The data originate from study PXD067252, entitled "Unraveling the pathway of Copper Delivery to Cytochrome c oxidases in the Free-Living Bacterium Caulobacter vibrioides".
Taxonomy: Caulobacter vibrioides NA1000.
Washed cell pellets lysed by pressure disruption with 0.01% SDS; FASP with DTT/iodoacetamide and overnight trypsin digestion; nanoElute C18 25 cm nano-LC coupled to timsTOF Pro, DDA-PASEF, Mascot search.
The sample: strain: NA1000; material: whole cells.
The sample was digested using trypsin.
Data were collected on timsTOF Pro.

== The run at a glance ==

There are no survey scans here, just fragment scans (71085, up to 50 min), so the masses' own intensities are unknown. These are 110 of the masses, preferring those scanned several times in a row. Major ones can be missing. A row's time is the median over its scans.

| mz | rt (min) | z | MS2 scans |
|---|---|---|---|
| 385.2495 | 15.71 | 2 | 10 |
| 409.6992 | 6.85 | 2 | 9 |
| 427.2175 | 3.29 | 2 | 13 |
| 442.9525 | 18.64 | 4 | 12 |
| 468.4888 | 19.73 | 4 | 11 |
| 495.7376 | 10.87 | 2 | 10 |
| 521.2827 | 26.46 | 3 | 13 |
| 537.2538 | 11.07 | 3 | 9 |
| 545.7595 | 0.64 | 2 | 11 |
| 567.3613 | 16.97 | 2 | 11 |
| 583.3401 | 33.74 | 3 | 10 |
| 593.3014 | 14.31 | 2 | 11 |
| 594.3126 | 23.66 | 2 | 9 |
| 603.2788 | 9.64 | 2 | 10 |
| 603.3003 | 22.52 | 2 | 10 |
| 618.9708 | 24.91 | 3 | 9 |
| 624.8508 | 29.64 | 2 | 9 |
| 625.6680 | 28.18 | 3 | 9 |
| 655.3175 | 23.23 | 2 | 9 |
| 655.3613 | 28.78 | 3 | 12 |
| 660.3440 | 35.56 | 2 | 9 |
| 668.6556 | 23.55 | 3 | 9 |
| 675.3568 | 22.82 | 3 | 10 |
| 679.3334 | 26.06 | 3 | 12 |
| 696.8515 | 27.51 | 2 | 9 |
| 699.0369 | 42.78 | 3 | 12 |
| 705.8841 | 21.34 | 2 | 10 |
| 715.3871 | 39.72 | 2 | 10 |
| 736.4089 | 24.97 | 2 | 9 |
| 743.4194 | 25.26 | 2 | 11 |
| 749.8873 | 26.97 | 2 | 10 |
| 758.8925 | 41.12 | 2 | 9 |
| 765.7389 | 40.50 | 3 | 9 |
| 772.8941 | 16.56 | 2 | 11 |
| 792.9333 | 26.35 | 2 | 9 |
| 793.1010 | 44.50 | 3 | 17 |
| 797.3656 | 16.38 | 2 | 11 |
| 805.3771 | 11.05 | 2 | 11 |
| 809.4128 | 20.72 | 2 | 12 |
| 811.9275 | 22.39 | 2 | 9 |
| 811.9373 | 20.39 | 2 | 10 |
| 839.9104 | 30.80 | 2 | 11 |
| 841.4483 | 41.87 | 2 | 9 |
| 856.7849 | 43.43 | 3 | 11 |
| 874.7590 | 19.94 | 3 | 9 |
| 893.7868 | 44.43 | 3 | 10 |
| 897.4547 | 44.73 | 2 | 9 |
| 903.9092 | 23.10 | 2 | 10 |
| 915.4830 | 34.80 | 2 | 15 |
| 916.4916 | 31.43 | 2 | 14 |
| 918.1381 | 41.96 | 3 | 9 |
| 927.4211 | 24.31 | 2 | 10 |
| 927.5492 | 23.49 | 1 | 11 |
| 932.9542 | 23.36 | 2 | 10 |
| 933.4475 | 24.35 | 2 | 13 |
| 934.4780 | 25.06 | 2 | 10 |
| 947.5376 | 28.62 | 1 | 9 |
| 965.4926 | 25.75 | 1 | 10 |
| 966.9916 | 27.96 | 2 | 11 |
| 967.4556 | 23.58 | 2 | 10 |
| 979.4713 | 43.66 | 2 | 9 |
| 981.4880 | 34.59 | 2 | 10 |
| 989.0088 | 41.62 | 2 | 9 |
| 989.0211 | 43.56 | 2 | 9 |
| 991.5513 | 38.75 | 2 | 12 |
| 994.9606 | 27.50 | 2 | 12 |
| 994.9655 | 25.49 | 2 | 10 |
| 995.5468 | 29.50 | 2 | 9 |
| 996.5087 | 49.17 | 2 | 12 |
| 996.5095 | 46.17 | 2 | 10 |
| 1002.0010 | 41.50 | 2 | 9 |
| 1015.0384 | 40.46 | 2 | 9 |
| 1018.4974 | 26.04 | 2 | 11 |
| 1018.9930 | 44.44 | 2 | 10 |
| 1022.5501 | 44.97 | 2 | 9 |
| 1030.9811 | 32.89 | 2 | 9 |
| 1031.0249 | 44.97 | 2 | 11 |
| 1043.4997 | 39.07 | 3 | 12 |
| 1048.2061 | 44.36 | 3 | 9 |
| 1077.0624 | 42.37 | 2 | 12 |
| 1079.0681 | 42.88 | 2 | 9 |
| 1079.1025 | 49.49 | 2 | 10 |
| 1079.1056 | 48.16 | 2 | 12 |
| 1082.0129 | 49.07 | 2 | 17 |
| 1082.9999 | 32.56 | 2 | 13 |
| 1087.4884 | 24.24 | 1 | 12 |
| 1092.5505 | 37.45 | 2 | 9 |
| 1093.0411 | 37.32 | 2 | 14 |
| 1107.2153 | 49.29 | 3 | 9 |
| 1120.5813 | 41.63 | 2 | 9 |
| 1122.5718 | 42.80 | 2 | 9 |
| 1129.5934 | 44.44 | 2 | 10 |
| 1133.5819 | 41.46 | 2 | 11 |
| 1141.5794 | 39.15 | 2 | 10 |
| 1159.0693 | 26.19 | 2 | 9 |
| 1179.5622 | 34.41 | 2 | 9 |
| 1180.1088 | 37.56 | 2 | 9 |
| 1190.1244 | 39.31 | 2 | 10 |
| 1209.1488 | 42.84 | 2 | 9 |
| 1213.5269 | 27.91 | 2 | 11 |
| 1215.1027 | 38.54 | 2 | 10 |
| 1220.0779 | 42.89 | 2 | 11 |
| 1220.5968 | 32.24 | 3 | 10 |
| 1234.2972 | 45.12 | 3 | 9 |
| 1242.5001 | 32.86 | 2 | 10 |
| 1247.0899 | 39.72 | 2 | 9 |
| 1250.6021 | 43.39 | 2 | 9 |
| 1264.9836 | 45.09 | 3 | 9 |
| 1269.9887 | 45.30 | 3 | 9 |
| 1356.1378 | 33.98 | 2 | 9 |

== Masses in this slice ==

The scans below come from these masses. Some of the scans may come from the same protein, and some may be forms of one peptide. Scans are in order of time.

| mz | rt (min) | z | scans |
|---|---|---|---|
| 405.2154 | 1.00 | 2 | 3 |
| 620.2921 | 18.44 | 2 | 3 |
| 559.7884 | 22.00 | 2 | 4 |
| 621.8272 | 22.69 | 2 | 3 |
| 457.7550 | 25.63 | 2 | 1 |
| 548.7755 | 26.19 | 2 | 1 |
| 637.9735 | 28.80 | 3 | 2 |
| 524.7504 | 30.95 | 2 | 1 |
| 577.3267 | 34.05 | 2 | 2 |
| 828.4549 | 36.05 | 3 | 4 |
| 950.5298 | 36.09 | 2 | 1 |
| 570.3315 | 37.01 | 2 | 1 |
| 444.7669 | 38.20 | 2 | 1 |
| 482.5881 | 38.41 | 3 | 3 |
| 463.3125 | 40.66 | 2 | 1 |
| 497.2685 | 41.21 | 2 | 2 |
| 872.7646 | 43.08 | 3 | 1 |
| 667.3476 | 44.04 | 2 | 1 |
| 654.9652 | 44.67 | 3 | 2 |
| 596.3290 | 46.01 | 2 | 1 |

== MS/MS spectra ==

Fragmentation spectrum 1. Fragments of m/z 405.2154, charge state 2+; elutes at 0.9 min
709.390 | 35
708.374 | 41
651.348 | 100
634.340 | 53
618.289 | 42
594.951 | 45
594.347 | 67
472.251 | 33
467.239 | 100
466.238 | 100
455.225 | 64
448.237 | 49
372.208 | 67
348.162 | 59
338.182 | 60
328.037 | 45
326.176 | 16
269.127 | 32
Proposed peptides:
- TGGKQYR | 0.99
From: Large ribosomal subunit protein bL21 (rplU, Q9ABB2)
Labelled peaks:
| m/z | ion |
|---|---|
| 338.182 | y2 |
| 455.225 | b5-NH3 |
| 466.238 | y3 |
| 472.251 | b5 |
| 618.289 | b6-NH3 |
| 634.340 | y5-NH3 |
| 651.348 | y5 |
| 708.374 | y6 |

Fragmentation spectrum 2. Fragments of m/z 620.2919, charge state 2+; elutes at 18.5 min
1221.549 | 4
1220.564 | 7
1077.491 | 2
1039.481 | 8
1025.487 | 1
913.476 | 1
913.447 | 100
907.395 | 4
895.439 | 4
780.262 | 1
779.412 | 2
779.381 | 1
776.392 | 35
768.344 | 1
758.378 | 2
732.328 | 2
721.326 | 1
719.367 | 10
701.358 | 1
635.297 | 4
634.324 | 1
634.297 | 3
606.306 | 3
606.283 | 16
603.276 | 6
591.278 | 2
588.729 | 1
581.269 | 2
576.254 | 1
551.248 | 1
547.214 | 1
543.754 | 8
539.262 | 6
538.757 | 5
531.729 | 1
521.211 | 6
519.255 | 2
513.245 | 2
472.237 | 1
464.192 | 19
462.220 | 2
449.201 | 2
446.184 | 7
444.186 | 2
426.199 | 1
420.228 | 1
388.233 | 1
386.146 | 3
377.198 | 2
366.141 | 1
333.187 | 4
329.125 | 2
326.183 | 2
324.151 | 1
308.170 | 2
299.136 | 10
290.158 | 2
Proposed peptides:
- YYHGLSADSAR | 0.99
From: Peptidoglycan glycosyltransferase MrdB (rodA, A0A0H3C9W3)
Labelled peaks:
| m/z | ion |
|---|---|
| 299.136 | a2 |
| 308.170 | internal HGL |
| 333.187 | y3 |
| 446.184 | b3-H2O |
| 464.192 | b3 |
| 519.255 | y5 |
| 521.211 | b4 |
| 538.757 | y10++ |
| 539.262 | y10++ isotope |
| 606.283 | y6 |
| 606.306 | a5 |
| 634.297 | b5 |
| 701.358 | y7-H2O |
| 719.367 | y7 |
| 721.326 | b6 |
| 758.378 | y8-H2O |
| 776.392 | y8 |
| 895.439 | y9-H2O |
| 907.395 | b8 |
| 913.447 | y9 |

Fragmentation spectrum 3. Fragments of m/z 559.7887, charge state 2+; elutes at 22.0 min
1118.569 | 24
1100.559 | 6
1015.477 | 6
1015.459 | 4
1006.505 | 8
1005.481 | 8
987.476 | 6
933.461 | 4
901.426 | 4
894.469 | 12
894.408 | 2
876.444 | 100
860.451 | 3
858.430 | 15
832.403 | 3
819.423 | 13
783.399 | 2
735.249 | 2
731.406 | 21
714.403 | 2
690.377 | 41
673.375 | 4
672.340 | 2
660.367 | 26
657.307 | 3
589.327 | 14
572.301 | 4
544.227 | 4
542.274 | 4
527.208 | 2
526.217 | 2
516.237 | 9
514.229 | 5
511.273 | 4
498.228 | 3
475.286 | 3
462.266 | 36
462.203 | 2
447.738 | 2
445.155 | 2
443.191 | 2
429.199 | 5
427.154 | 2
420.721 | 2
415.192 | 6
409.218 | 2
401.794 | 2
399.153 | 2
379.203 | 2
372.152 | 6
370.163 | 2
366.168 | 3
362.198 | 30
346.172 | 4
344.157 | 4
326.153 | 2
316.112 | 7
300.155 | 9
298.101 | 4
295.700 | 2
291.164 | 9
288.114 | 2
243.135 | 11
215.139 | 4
Proposed peptides:
- LEGEEVVTSR | 0.99
From: Vanillate demethylase oxygenase subunit A vanA (vanA, A0A0H3CAL1)
Labelled peaks:
| m/z | ion |
|---|---|
| 215.139 | a2 |
| 243.135 | b2 |
| 298.101 | internal EGE-H2O |
| 300.155 | b3 |
| 316.112 | internal EGE |
| 346.172 | y3-NH3 |
| 429.199 | b4 |
| 445.155 | internal EGEE |
| 462.266 | y4 |
| 657.307 | b6 |
| 690.377 | y6 |
| 819.423 | y7 |
| 858.430 | y8-H2O |
| 876.444 | y8 |
| 987.476 | y9-H2O |
| 1005.481 | y9 |
| 1118.569 | p |
Further peaks fit a co-eluting peptide: EPYAANIAGSK [z=2] - y3 291.164, y5 475.286, y6 589.327, y7 660.367, y8 731.406, y9 894.469

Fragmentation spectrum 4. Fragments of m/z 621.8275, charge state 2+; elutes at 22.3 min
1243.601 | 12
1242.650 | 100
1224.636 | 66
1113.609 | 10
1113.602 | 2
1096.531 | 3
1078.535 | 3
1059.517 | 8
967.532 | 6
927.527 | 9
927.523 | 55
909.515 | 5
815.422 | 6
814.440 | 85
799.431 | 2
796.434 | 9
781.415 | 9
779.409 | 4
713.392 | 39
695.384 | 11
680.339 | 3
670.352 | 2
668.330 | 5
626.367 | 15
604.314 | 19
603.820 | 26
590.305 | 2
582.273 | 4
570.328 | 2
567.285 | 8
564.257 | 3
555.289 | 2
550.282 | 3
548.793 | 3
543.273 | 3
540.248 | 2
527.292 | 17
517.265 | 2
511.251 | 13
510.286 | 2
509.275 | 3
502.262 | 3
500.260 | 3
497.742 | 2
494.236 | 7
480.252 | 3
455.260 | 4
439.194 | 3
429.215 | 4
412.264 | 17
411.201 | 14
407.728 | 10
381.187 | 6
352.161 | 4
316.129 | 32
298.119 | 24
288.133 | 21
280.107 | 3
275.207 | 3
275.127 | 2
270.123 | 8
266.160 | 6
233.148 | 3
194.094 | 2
Proposed peptides:
- EWLTSVDHKK | 0.99
From: Quinol cytochrome oxidase polypeptide I (qoxB, A0A0H3C8Y3)
Labelled peaks:
| m/z | ion |
|---|---|
| 266.160 | internal HK |
| 275.207 | y2 |
| 288.133 | a2 |
| 298.119 | b2-H2O |
| 316.129 | b2 |
| 352.161 | internal VDH |
| 381.187 | internal DHK |
| 407.728 | y7++ |
| 411.201 | b3-H2O |
| 412.264 | y3 |
| 429.215 | b3 |
| 439.194 | internal SVDH |
| 455.260 | y8-H2O++ |
| 480.252 | internal VDHK |
| 509.275 | y4-H2O |
| 527.292 | y4 |
| 548.793 | y9-NH3++ |
| 626.367 | y5 |
| 695.384 | y6-H2O |
| 713.392 | y6 |
| 796.434 | y7-H2O |
| 814.440 | y7 |
| 909.515 | y8-H2O |
| 927.527 | y8 |
| 1078.535 | b9-H2O |
| 1096.531 | b9 |
| 1113.602 | y9 |
| 1242.650 | p |

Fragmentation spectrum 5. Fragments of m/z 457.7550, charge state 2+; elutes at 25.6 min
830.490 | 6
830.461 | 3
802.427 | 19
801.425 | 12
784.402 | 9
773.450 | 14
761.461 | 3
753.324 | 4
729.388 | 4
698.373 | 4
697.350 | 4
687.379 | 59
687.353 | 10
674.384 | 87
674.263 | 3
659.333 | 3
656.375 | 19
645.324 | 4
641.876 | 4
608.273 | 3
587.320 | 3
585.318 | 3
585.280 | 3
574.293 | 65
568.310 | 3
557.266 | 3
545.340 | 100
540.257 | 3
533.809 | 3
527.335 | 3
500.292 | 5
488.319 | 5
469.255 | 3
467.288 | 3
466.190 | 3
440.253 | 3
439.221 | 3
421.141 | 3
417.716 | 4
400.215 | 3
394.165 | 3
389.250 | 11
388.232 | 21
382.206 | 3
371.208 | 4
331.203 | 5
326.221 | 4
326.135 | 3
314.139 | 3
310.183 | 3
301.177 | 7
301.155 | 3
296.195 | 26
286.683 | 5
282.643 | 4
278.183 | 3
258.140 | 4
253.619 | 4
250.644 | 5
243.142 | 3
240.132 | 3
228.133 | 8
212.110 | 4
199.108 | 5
Proposed peptides:
- LNIDAGGVR | 0.99
From: Vanillate demethylase oxygenase subunit A vanA (vanA, A0A0H3CAL1)
Labelled peaks:
| m/z | ion |
|---|---|
| 228.133 | b2 |
| 331.203 | y3 |
| 371.208 | y4-NH3 |
| 388.232 | y4 |
| 439.221 | b4-NH3 |
| 557.266 | y6-NH3 |
| 574.293 | y6 |
| 687.379 | y7 |
| 784.402 | y8-NH3 |
| 801.425 | y8 |

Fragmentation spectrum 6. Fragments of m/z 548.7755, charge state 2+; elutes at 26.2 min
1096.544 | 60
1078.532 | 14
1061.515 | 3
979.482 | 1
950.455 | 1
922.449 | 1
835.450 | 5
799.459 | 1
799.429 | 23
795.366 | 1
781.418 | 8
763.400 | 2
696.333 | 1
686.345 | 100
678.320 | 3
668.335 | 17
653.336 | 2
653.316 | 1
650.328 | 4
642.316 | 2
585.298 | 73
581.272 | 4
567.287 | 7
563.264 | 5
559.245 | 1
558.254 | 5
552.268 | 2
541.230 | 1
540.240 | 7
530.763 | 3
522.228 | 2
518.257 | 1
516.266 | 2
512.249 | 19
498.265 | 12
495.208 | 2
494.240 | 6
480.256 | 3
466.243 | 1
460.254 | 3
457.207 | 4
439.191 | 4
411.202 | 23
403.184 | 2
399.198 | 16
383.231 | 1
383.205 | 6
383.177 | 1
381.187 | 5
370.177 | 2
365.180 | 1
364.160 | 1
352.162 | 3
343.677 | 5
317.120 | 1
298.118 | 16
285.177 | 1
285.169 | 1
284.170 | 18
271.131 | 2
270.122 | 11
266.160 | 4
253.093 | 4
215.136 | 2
Proposed peptides:
- [Glu->pyro-Glu]-EWLTSVDHK | 0.75
From: Quinol cytochrome oxidase polypeptide I (qoxB, A0A0H3C8Y3), if the peptide is right
Labelled peaks:
| m/z | ion |
|---|---|
| 253.093 | internal DH |
| 266.160 | y2-H2O |
| 270.122 | a2 |
| 284.170 | y2 |
| 298.118 | b2 |
| 343.677 | y6++ |
| 352.162 | internal VDH |
| 381.187 | y3-H2O |
| 383.205 | a3 |
| 399.198 | y3 |
| 403.184 | internal TSVD |
| 411.202 | b3 |
| 439.191 | internal SVDH |
| 480.256 | y4-H2O |
| 494.240 | b4-H2O |
| 498.265 | y4 |
| 512.249 | b4 |
| 567.287 | y5-H2O |
| 581.272 | b5-H2O |
| 585.298 | y5 |
| 668.335 | y6-H2O |
| 686.345 | y6 |
| 781.418 | y7-H2O |
| 795.366 | b7-H2O |
| 799.429 | y7 |
| 1096.544 | p |

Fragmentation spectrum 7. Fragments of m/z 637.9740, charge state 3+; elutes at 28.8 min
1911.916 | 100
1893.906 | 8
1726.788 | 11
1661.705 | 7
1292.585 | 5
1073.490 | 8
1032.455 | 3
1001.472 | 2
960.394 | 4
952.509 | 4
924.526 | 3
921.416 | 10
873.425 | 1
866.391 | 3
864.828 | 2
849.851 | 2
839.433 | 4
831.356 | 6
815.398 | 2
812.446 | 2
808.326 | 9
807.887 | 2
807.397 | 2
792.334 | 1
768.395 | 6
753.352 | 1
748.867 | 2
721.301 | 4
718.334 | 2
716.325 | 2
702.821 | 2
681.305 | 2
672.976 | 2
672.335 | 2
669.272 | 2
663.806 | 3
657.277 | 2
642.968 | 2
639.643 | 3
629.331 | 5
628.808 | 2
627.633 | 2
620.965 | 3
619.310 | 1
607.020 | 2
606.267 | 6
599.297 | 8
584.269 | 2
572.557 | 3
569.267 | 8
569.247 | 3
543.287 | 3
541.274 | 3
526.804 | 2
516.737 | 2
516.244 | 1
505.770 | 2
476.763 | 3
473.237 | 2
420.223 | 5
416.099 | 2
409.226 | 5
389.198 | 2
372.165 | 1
Proposed peptides:
- GKDDRPVALEDFC[Carbamidomethyl]PHR | 0.99
From: Vanillate demethylase oxygenase subunit A vanA (vanA, A0A0H3CAL1)
Labelled peaks:
| m/z | ion |
|---|---|
| 409.226 | y3 |
| 420.223 | b8++ |
| 476.763 | b9++ |
| 569.267 | y4 |
| 672.335 | b12++ |
| 716.325 | y5 |
| 748.867 | y12++ |
| 768.395 | b7 |
| 831.356 | y6 |
| 839.433 | b8 |
| 924.526 | a9 |
| 952.509 | b9 |
| 960.394 | y7 |
| 1073.490 | y8 |
| 1726.788 | y14 |
| 1911.916 | p |

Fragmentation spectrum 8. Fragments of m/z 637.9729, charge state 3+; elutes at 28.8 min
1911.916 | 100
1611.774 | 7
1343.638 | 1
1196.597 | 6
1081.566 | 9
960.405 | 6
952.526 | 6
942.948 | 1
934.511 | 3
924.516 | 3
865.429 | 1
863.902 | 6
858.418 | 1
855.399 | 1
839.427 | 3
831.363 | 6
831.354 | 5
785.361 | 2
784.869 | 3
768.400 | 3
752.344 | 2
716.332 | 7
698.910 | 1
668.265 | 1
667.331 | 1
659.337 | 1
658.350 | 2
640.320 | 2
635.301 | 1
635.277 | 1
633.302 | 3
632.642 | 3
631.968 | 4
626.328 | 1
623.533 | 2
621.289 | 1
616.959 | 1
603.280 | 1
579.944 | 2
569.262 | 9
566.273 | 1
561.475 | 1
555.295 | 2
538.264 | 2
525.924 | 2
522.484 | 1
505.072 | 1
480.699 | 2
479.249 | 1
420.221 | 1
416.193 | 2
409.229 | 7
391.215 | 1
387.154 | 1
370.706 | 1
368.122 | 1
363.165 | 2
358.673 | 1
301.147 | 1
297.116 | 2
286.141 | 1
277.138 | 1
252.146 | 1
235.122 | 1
Same precursor as scan 7 and at about the same time. Recurring here: that scan's b8, b8++, b9, y3, y4, y5, y6 and y7.
Proposed peptides:
- GKDDRPVALEDFC[Carbamidomethyl]PHR | 0.99
From: Vanillate demethylase oxygenase subunit A vanA (vanA, A0A0H3CAL1)
Labelled peaks:
| m/z | ion |
|---|---|
| 301.147 | b3 |
| 358.673 | y5++ |
| 409.229 | y3 |
| 420.221 | b8++ |
| 480.699 | y7++ |
| 569.262 | y4 |
| 631.968 | p-H2O+++ |
| 716.332 | y5 |
| 752.344 | b13++ |
| 768.400 | b7 |
| 831.354 | y6 |
| 839.427 | b8 |
| 855.399 | y14-NH3++ |
| 863.902 | y14++ |
| 934.511 | b9-H2O |
| 952.526 | b9 |
| 960.405 | y7 |
| 1081.566 | b10 |
| 1196.597 | b11 |
| 1343.638 | b12 |
| 1611.774 | y13 |
| 1911.916 | p |

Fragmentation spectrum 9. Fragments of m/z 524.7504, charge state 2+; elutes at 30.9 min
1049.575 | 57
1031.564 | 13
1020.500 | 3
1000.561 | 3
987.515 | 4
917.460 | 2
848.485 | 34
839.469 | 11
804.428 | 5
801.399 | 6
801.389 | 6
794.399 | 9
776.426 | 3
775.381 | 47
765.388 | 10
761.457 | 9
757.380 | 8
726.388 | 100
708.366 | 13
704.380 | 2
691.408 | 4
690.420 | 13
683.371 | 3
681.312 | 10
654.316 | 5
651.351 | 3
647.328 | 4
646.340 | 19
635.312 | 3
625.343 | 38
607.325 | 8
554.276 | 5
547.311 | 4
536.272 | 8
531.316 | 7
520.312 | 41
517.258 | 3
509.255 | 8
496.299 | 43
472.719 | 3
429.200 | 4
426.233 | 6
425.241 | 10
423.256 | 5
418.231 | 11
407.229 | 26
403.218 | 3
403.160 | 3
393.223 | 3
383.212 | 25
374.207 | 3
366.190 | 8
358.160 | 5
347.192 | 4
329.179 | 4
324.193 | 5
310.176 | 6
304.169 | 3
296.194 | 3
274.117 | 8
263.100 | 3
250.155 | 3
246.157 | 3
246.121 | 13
Proposed peptides:
- SWEDLAEAK | 0.99
From: Endonuclease III (CCNA_02355, A0A0H3C8V2)
Labelled peaks:
| m/z | ion |
|---|---|
| 246.121 | a2 |
| 274.117 | b2 |
| 329.179 | y3-H2O |
| 347.192 | y3 |
| 403.160 | b3 |
| 418.231 | y4 |
| 472.719 | y8-NH3++ |
| 531.316 | y5 |
| 646.340 | y6 |
| 757.380 | y7-H2O |
| 775.381 | y7 |

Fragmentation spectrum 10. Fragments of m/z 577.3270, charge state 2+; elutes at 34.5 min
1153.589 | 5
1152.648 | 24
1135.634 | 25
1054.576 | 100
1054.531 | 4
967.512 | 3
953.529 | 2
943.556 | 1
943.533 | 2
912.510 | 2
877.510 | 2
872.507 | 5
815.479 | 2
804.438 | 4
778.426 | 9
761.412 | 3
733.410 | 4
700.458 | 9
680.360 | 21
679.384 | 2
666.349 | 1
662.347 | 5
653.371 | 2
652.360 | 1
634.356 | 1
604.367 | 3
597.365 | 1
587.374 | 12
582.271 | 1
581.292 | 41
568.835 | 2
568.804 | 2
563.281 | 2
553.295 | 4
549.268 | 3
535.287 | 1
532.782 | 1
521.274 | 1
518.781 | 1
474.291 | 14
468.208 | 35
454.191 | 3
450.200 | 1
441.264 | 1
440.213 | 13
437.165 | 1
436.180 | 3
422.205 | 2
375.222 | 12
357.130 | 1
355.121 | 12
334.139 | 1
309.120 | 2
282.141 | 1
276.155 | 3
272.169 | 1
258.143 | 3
Proposed peptides:
- VQ[Ammonia-loss]AGDLLVVEK | 0.70
From: Large ribosomal subunit protein bL21 (rplU, Q9ABB2), if the peptide is right
Labelled peaks:
| m/z | ion |
|---|---|
| 258.143 | y2-H2O |
| 276.155 | y2 |
| 282.141 | b3 |
| 355.121 | internal Q[Ammonia-loss]AGD |
| 375.222 | y3 |
| 436.180 | b5-H2O |
| 437.165 | b5-NH3 |
| 454.191 | b5 |
| 474.291 | y4 |
| 518.781 | y10-H2O++ |
| 549.268 | b6-H2O |
| 587.374 | y5 |
| 652.360 | a7 |
| 662.347 | b7-H2O |
| 680.360 | b7 |
| 700.458 | y6 |
| 761.412 | b8-H2O |
| 815.479 | y7 |
| 872.507 | y8 |
| 1054.576 | y10 |

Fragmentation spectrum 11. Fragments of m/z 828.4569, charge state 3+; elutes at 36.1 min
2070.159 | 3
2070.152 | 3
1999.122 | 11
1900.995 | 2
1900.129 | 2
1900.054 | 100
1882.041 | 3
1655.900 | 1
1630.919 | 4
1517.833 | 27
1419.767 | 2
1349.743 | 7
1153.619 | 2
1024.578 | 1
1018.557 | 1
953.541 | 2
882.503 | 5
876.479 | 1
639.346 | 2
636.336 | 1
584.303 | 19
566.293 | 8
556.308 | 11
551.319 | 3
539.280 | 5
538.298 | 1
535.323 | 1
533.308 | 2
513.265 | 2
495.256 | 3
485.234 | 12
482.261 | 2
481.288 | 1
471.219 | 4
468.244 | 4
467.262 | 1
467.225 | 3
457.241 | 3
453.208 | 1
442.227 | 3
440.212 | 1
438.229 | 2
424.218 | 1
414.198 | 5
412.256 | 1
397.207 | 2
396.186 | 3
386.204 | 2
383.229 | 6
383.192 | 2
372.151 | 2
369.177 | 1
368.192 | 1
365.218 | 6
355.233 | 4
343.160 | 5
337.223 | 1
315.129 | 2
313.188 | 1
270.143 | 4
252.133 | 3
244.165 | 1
Proposed peptides:
- GLGDAAVPATIPAPVEAAPAKAEAAPK | 0.90
From: Large ribosomal subunit protein bL21 (rplU, Q9ABB2)
Labelled peaks:
| m/z | ion |
|---|---|
| 244.165 | y2 |
| 252.133 | internal PAT-H2O |
| 270.143 | internal PAT |
| 315.129 | internal GDAA |
| 343.160 | b4 |
| 365.218 | internal PAPV |
| 369.177 | internal EAAP |
| 383.229 | internal PATI |
| 386.204 | a5 |
| 396.186 | b5-H2O |
| 397.207 | internal APVE |
| 414.198 | b5 |
| 457.241 | a6 |
| 467.225 | b6-H2O |
| 468.244 | internal PVEAA |
| 485.234 | b6 |
| 551.319 | internal PATIPA |
| 556.308 | a7 |
| 566.293 | b7-H2O |
| 584.303 | b7 |
| 882.503 | y9 |
| 953.541 | y10 |
| 1024.578 | y11 |
| 1153.619 | y12 |
| 1349.743 | y14 |
| 1517.833 | y16 |
| 1630.919 | y17 |
| 1882.041 | y20-H2O |
| 1900.054 | y20 |
| 1999.122 | y21 |
| 2070.159 | y22 |

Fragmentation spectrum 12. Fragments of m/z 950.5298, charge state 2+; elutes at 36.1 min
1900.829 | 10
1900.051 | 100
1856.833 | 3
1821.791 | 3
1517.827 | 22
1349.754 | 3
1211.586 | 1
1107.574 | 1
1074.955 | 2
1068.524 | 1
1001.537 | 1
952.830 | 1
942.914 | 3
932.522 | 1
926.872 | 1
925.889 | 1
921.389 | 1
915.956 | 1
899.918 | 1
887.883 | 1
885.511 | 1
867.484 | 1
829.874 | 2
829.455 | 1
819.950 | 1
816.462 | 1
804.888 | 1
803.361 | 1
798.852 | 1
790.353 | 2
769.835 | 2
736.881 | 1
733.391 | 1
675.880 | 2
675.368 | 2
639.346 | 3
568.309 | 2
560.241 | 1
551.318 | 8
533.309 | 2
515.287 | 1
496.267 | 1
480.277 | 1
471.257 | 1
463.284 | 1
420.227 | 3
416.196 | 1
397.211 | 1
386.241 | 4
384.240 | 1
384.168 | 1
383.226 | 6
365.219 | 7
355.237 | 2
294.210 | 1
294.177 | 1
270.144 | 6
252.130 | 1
Proposed peptides:
- PATIPAPVEAAPAKAEAAPK | 0.90
From: Large ribosomal subunit protein bL21 (rplU, Q9ABB2)
Labelled peaks:
| m/z | ion |
|---|---|
| 252.130 | b3-H2O |
| 270.144 | b3 |
| 365.219 | b4-H2O |
| 383.226 | b4 |
| 386.241 | y4 |
| 480.277 | b5 |
| 515.287 | y5 |
| 533.309 | b6-H2O |
| 551.318 | b6 |
| 568.309 | y6-H2O |
| 675.368 | y14++ |
| 819.950 | b18-H2O++ |
| 1349.754 | y14 |
| 1517.827 | y16 |
| 1900.051 | p |

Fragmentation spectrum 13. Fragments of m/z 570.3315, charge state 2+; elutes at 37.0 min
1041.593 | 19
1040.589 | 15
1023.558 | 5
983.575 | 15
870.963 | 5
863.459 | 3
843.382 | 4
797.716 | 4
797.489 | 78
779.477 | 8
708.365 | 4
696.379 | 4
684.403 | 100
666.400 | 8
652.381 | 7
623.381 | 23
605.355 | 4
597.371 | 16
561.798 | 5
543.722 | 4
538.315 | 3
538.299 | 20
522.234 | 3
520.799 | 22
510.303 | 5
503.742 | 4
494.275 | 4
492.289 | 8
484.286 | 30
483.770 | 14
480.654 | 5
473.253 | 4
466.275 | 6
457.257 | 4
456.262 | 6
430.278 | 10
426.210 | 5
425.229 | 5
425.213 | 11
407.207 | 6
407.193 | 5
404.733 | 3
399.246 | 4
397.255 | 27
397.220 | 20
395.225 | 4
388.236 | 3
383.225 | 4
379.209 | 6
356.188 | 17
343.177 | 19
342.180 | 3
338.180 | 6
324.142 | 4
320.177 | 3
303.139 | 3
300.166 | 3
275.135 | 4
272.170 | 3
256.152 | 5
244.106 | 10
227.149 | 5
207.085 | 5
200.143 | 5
Proposed peptides:
- VGWLSLSHLK | 0.99
From: Endonuclease III (CCNA_02355, A0A0H3C8V2)
Labelled peaks:
| m/z | ion |
|---|---|
| 244.106 | internal GW |
| 338.180 | internal LSH |
| 343.177 | b3 |
| 397.255 | y3 |
| 399.246 | y7++ |
| 425.213 | internal SLSH |
| 456.262 | b4 |
| 466.275 | y4-H2O |
| 483.770 | y8-NH3++ |
| 484.286 | y4 |
| 492.289 | y8++ |
| 520.799 | y9++ |
| 597.371 | y5 |
| 666.400 | y6-H2O |
| 684.403 | y6 |
| 779.477 | y7-H2O |
| 797.489 | y7 |
| 983.575 | y8 |
| 1023.558 | y9-NH3 |
| 1040.589 | y9 |
| 1041.593 | y9 isotope |

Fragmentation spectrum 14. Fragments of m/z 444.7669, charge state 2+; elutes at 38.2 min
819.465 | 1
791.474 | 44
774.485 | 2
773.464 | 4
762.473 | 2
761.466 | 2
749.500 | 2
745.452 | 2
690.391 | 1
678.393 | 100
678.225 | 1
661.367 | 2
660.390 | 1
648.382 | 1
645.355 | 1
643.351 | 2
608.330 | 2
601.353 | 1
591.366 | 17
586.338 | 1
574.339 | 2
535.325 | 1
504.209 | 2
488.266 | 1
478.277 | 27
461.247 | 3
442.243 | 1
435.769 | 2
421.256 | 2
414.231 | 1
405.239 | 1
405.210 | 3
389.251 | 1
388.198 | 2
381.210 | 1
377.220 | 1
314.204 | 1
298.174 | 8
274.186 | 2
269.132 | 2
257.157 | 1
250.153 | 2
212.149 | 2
Proposed peptides:
- PLSLGFVR | 0.99
From: Vanillate demethylase oxygenase subunit A vanA (vanA, A0A0H3CAL1)
Labelled peaks:
| m/z | ion |
|---|---|
| 257.157 | y2-NH3 |
| 274.186 | y2 |
| 298.174 | b3 |
| 405.210 | internal SLGF |
| 421.256 | y3 |
| 435.769 | p-H2O++ |
| 461.247 | y4-NH3 |
| 478.277 | y4 |
| 574.339 | y5-NH3 |
| 591.366 | y5 |
| 660.390 | y6-H2O |
| 661.367 | y6-NH3 |
| 678.393 | y6 |
| 773.464 | y7-H2O |
| 791.474 | y7 |

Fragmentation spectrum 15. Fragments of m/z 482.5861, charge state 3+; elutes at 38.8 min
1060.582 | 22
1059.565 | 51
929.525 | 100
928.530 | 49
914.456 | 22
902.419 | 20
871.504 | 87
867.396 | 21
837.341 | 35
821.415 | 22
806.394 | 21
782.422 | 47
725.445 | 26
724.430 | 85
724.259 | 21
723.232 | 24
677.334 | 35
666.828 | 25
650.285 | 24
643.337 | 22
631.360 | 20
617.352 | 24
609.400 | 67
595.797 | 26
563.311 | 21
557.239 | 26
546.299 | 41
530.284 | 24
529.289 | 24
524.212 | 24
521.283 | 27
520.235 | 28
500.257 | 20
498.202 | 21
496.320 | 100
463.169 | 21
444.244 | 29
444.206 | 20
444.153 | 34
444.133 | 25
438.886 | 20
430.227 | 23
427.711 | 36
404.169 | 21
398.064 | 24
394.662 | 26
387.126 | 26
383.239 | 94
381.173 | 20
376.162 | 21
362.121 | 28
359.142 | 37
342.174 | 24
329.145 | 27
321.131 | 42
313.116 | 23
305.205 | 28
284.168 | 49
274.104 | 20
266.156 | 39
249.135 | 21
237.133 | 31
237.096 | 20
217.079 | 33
Proposed peptides:
- IGSEMGFDLLVHK | 0.99
From: Sulfate adenylyltransferase subunit 2 (cysD, Q9A881)
Labelled peaks:
| m/z | ion |
|---|---|
| 274.104 | internal GSE |
| 284.168 | y2 |
| 305.205 | y5++ |
| 383.239 | y3 |
| 496.320 | y4 |
| 521.283 | y9-H2O++ |
| 530.284 | y9++ |
| 557.239 | b6-H2O |
| 609.400 | y5 |
| 666.828 | y12++ |
| 724.430 | y6 |
| 837.341 | b8 |
| 871.504 | y7 |
| 928.530 | y8 |
| 1059.565 | y9 |

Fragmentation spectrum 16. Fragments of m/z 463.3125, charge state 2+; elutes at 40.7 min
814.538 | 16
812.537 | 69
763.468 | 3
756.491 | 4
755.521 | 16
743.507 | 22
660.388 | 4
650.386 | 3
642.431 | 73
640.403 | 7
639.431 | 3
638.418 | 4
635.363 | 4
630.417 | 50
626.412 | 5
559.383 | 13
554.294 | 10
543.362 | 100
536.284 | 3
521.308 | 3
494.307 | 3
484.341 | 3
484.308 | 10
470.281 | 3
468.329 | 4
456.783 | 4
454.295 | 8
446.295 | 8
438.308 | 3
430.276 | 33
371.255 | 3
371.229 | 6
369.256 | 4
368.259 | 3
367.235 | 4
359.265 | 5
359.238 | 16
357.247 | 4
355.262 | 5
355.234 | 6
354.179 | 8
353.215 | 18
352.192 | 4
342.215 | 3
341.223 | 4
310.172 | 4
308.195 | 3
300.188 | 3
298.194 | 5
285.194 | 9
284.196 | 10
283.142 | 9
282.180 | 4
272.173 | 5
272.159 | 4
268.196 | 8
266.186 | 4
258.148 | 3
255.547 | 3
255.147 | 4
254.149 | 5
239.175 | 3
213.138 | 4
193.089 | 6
Proposed peptides:
- IGLVLALAR | 0.99
From: Peptidoglycan glycosyltransferase MrdB (rodA, A0A0H3C9W3)
Labelled peaks:
| m/z | ion |
|---|---|
| 266.186 | b3-H2O |
| 284.196 | b3 |
| 342.215 | y3-NH3 |
| 359.238 | y3 |
| 430.276 | y4 |
| 543.362 | y5 |
| 642.431 | y6 |
| 755.521 | y7 |
| 812.537 | y8 |

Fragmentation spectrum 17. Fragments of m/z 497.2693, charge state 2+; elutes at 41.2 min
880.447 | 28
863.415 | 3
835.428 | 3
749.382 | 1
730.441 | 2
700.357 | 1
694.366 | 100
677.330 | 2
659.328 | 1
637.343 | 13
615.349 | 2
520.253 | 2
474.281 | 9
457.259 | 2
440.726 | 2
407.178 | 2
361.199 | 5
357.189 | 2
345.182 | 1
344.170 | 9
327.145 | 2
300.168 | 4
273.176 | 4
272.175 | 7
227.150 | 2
Proposed peptides:
- LWGYLWR | 0.99
From: Quinol cytochrome oxidase polypeptide I (qoxB, A0A0H3C8Y3)
Labelled peaks:
| m/z | ion |
|---|---|
| 272.175 | a2 |
| 300.168 | b2 |
| 344.170 | y2-NH3 |
| 357.189 | b3 |
| 361.199 | y2 |
| 440.726 | y6++ |
| 457.259 | y3-NH3 |
| 474.281 | y3 |
| 520.253 | b4 |
| 637.343 | y4 |
| 677.330 | y5-NH3 |
| 694.366 | y5 |
| 863.415 | y6-NH3 |
| 880.447 | y6 |

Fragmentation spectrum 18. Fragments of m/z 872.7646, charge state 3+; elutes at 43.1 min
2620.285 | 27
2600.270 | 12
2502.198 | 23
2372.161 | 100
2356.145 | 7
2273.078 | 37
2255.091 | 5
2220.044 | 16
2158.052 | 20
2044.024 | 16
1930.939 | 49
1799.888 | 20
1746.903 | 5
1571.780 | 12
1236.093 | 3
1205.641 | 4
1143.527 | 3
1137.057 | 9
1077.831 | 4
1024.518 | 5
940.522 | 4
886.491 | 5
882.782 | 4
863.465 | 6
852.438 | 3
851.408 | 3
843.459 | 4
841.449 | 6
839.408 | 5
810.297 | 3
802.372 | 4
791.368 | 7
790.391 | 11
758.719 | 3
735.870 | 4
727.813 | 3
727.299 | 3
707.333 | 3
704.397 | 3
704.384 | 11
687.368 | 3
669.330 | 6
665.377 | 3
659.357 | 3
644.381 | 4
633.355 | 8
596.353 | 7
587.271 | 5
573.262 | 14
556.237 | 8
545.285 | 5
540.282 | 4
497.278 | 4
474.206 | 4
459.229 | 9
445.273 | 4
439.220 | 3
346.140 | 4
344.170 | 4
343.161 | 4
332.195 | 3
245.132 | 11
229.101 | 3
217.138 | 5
Proposed peptides:
- LMVDNLMDLTHETYVHATSIGQK | 0.99
From: Vanillate demethylase oxygenase subunit A vanA (vanA, A0A0H3CAL1)
Labelled peaks:
| m/z | ion |
|---|---|
| 217.138 | a2 |
| 245.132 | b2 |
| 332.195 | y3 |
| 343.161 | internal DNL |
| 346.140 | internal MVD |
| 445.273 | y4 |
| 459.229 | b4 |
| 556.237 | b5-NH3 |
| 573.262 | b5 |
| 633.355 | y6 |
| 669.330 | b6-NH3 |
| 687.368 | y7-NH3 |
| 704.397 | y7 |
| 735.870 | y13++ |
| 841.449 | y8 |
| 940.522 | y9 |
| 1137.057 | y20++ |
| 1571.780 | y14 |
| 1799.888 | y16 |
| 1930.939 | y17 |
| 2044.024 | y18 |
| 2158.052 | y19 |
| 2255.091 | y20-H2O |
| 2273.078 | y20 |
| 2372.161 | y21 |

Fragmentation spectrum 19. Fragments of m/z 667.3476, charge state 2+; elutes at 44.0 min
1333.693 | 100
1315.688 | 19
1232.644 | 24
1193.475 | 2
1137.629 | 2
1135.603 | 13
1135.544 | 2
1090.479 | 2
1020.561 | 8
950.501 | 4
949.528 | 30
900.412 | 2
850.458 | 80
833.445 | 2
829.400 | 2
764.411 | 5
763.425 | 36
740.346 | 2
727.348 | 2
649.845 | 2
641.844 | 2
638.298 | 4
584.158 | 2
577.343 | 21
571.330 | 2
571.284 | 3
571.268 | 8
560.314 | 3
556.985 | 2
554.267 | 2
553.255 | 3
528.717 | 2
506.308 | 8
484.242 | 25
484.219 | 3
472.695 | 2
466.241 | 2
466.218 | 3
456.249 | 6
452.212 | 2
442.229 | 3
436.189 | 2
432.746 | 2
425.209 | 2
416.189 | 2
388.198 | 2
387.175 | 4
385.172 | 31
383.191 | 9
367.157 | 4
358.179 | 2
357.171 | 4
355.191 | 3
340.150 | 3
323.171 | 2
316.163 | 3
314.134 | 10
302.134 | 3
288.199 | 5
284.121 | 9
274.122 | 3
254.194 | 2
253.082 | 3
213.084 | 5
Proposed peptides:
- TPDAVSWAAFLR | 0.99
From: Endonuclease III (CCNA_02355, A0A0H3C8V2)
Labelled peaks:
| m/z | ion |
|---|---|
| 284.121 | internal PDA |
| 288.199 | y2 |
| 314.134 | b3 |
| 367.157 | b4-H2O |
| 383.191 | internal PDAV |
| 385.172 | b4 |
| 484.242 | b5 |
| 506.308 | y4 |
| 560.314 | y5-NH3 |
| 571.268 | b6 |
| 577.343 | y5 |
| 763.425 | y6 |
| 850.458 | y7 |
| 949.528 | y8 |
| 1020.561 | y9 |
| 1232.644 | y11 |
| 1333.693 | p |

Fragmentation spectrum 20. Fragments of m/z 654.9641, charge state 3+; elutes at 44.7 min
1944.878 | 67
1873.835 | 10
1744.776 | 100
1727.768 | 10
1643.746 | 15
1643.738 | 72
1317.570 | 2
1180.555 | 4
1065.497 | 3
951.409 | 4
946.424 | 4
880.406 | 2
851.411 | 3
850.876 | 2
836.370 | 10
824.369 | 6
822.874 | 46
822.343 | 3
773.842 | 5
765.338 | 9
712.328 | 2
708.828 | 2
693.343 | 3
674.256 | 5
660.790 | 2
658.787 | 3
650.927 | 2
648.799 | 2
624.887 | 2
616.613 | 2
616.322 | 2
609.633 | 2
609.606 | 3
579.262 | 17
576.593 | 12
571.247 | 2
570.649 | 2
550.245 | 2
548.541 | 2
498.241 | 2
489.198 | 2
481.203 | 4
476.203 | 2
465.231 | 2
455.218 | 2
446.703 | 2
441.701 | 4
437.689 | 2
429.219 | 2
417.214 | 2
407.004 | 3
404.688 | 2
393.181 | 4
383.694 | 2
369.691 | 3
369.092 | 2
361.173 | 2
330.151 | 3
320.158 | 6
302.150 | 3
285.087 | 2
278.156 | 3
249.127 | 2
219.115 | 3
Proposed peptides:
- AFTPMVHDLDAWWDMK | 0.99
From: Quinol cytochrome oxidase polypeptide I (qoxB, A0A0H3C8Y3)
Labelled peaks:
| m/z | ion |
|---|---|
| 219.115 | b2 |
| 278.156 | y2 |
| 302.150 | b3-H2O |
| 320.158 | b3 |
| 383.694 | b7-H2O++ |
| 393.181 | y3 |
| 417.214 | b4 |
| 429.219 | internal TPMV |
| 465.231 | internal PMVH |
| 476.203 | y7++ |
| 481.203 | internal HDLD |
| 579.262 | y4 |
| 658.787 | y10++ |
| 693.343 | internal PMVHDL |
| 765.338 | y5 |
| 773.842 | y12++ |
| 836.370 | y6 |
| 946.424 | y15++ |
| 951.409 | y7 |
| 1180.555 | b11-H2O |
| 1643.738 | y13 |
| 1727.768 | y14-NH3 |
| 1744.776 | y14 |
| 1873.835 | y15-H2O |

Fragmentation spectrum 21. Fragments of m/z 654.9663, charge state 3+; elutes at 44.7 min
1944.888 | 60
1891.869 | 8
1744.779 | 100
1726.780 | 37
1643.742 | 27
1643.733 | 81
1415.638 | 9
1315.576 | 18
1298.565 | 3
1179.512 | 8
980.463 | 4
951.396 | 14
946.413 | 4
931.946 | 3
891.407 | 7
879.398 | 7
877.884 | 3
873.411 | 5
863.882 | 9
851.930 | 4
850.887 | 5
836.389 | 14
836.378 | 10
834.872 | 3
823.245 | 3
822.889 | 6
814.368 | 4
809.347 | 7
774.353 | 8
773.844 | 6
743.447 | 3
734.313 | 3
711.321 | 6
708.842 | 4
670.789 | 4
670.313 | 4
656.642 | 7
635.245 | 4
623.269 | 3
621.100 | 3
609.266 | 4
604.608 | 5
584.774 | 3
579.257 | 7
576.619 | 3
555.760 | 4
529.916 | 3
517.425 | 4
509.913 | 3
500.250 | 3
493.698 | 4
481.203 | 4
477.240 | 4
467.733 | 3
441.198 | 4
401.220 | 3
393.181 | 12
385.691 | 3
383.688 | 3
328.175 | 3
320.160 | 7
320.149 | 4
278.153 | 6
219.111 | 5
The same precursor as scan 20 and at about the same time. The peaks in common include scan 20's y2, y3, y4, y6, y7, y12++, y13 and y14.
Proposed peptides:
- AFTPMVHDLDAWWDMK | 0.99
From: Quinol cytochrome oxidase polypeptide I (qoxB, A0A0H3C8Y3)
Labelled peaks:
| m/z | ion |
|---|---|
| 219.111 | b2 |
| 278.153 | y2 |
| 320.160 | b3 |
| 383.688 | b7-H2O++ |
| 393.181 | y3 |
| 441.198 | b8-H2O++ |
| 481.203 | internal HDLD |
| 579.257 | y4 |
| 773.844 | y12++ |
| 836.378 | y6 |
| 863.882 | y14-H2O++ |
| 951.396 | y7 |
| 1179.512 | y9 |
| 1298.565 | y10-H2O |
| 1415.638 | y11 |
| 1643.733 | y13 |
| 1726.780 | y14-H2O |
| 1744.779 | y14 |
| 1891.869 | y15 |

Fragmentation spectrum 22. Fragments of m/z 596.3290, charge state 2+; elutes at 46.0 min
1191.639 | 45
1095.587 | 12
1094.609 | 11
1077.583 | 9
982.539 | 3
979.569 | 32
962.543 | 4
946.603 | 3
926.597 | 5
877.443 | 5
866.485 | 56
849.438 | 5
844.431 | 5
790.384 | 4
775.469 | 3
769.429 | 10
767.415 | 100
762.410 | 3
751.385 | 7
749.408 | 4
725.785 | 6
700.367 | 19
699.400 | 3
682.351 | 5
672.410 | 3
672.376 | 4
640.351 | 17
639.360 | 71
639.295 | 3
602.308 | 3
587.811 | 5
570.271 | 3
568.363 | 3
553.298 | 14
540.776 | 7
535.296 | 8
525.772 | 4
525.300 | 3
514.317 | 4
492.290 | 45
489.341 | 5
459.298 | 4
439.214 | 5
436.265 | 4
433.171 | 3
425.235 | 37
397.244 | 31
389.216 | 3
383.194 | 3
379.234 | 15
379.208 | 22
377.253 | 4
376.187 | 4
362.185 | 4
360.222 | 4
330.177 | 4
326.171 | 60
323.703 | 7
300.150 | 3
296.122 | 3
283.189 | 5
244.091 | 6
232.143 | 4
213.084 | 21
Proposed peptides:
- PDLVQFIFGR | 0.99
From: Quinol cytochrome oxidase polypeptide I (qoxB, A0A0H3C8Y3)
Labelled peaks:
| m/z | ion |
|---|---|
| 213.084 | b2 |
| 232.143 | y2 |
| 326.171 | b3 |
| 362.185 | y3-NH3 |
| 379.208 | y3 |
| 389.216 | internal QFI |
| 397.244 | a4 |
| 425.235 | b4 |
| 492.290 | y4 |
| 525.300 | a5 |
| 535.296 | b5-H2O |
| 553.298 | b5 |
| 587.811 | p-NH3++ |
| 639.360 | y5 |
| 682.351 | b6-H2O |
| 700.367 | b6 |
| 767.415 | y6 |
| 866.485 | y7 |
| 962.543 | y8-NH3 |
| 979.569 | y8 |
| 1077.583 | y9-NH3 |
| 1094.609 | y9 |

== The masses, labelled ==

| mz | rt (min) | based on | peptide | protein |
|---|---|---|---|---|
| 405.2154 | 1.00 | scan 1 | TGGKQYR | rplU |
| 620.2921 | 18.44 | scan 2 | YYHGLSADSAR | rodA |
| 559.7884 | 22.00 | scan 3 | LEGEEVVTSR | vanA |
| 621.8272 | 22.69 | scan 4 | EWLTSVDHKK | qoxB |
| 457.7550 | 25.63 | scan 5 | LNIDAGGVR | vanA |
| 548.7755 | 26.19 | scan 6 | [Glu->pyro-Glu]-EWLTSVDHK (uncertain) | qoxB, if the peptide is right |
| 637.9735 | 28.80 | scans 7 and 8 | GKDDRPVALEDFC[Carbamidomethyl]PHR | vanA |
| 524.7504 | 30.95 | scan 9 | SWEDLAEAK | Endonuclease III (A0A0H3C8V2) |
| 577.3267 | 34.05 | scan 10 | VQ[Ammonia-loss]AGDLLVVEK (uncertain) | rplU, if the peptide is right |
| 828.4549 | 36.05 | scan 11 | GLGDAAVPATIPAPVEAAPAKAEAAPK | rplU |
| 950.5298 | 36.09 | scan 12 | PATIPAPVEAAPAKAEAAPK | rplU |
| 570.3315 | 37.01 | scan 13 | VGWLSLSHLK | Endonuclease III (A0A0H3C8V2) |
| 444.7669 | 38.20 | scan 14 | PLSLGFVR | vanA |
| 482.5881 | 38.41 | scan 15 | IGSEMGFDLLVHK | cysD |
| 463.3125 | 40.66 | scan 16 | IGLVLALAR | rodA |
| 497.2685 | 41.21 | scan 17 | LWGYLWR | qoxB |
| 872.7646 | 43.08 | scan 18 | LMVDNLMDLTHETYVHATSIGQK | vanA |
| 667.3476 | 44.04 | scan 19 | TPDAVSWAAFLR | Endonuclease III (A0A0H3C8V2) |
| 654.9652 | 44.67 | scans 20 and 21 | AFTPMVHDLDAWWDMK | qoxB |
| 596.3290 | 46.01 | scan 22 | PDLVQFIFGR | qoxB |

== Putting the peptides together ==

- Scans 1, 11 and 12: 3 peptides of Large ribosomal subunit protein bL21 (rplU, Q9ABB2). These scans cover residues 7-13 and 128-154 of its 171 residues. Scan 10 may belong here too.
- Scans 2 and 16: 2 peptides of Peptidoglycan glycosyltransferase MrdB (rodA, A0A0H3C9W3). These scans cover residues 126-145 of its 385 residues.
- Scans 3, 5, 7, 8, 14 and 18: 5 peptides of Vanillate demethylase oxygenase subunit A vanA (vanA, A0A0H3CAL1). These scans cover residues 45-60, 63-70, 156-178, 189-198 and 330-338 of its 358 residues.
- Scans 4, 17, 20, 21 and 22: 4 peptides of Quinol cytochrome oxidase polypeptide I (qoxB, A0A0H3C8Y3). These scans cover residues 3-12, 48-64 and 561-576 of its 665 residues. Scan 6 may belong here too.
- Scans 9, 13 and 19: 3 peptides of Endonuclease III (CCNA_02355, A0A0H3C8V2). These scans cover residues 47-58, 65-73 and 105-114 of its 241 residues.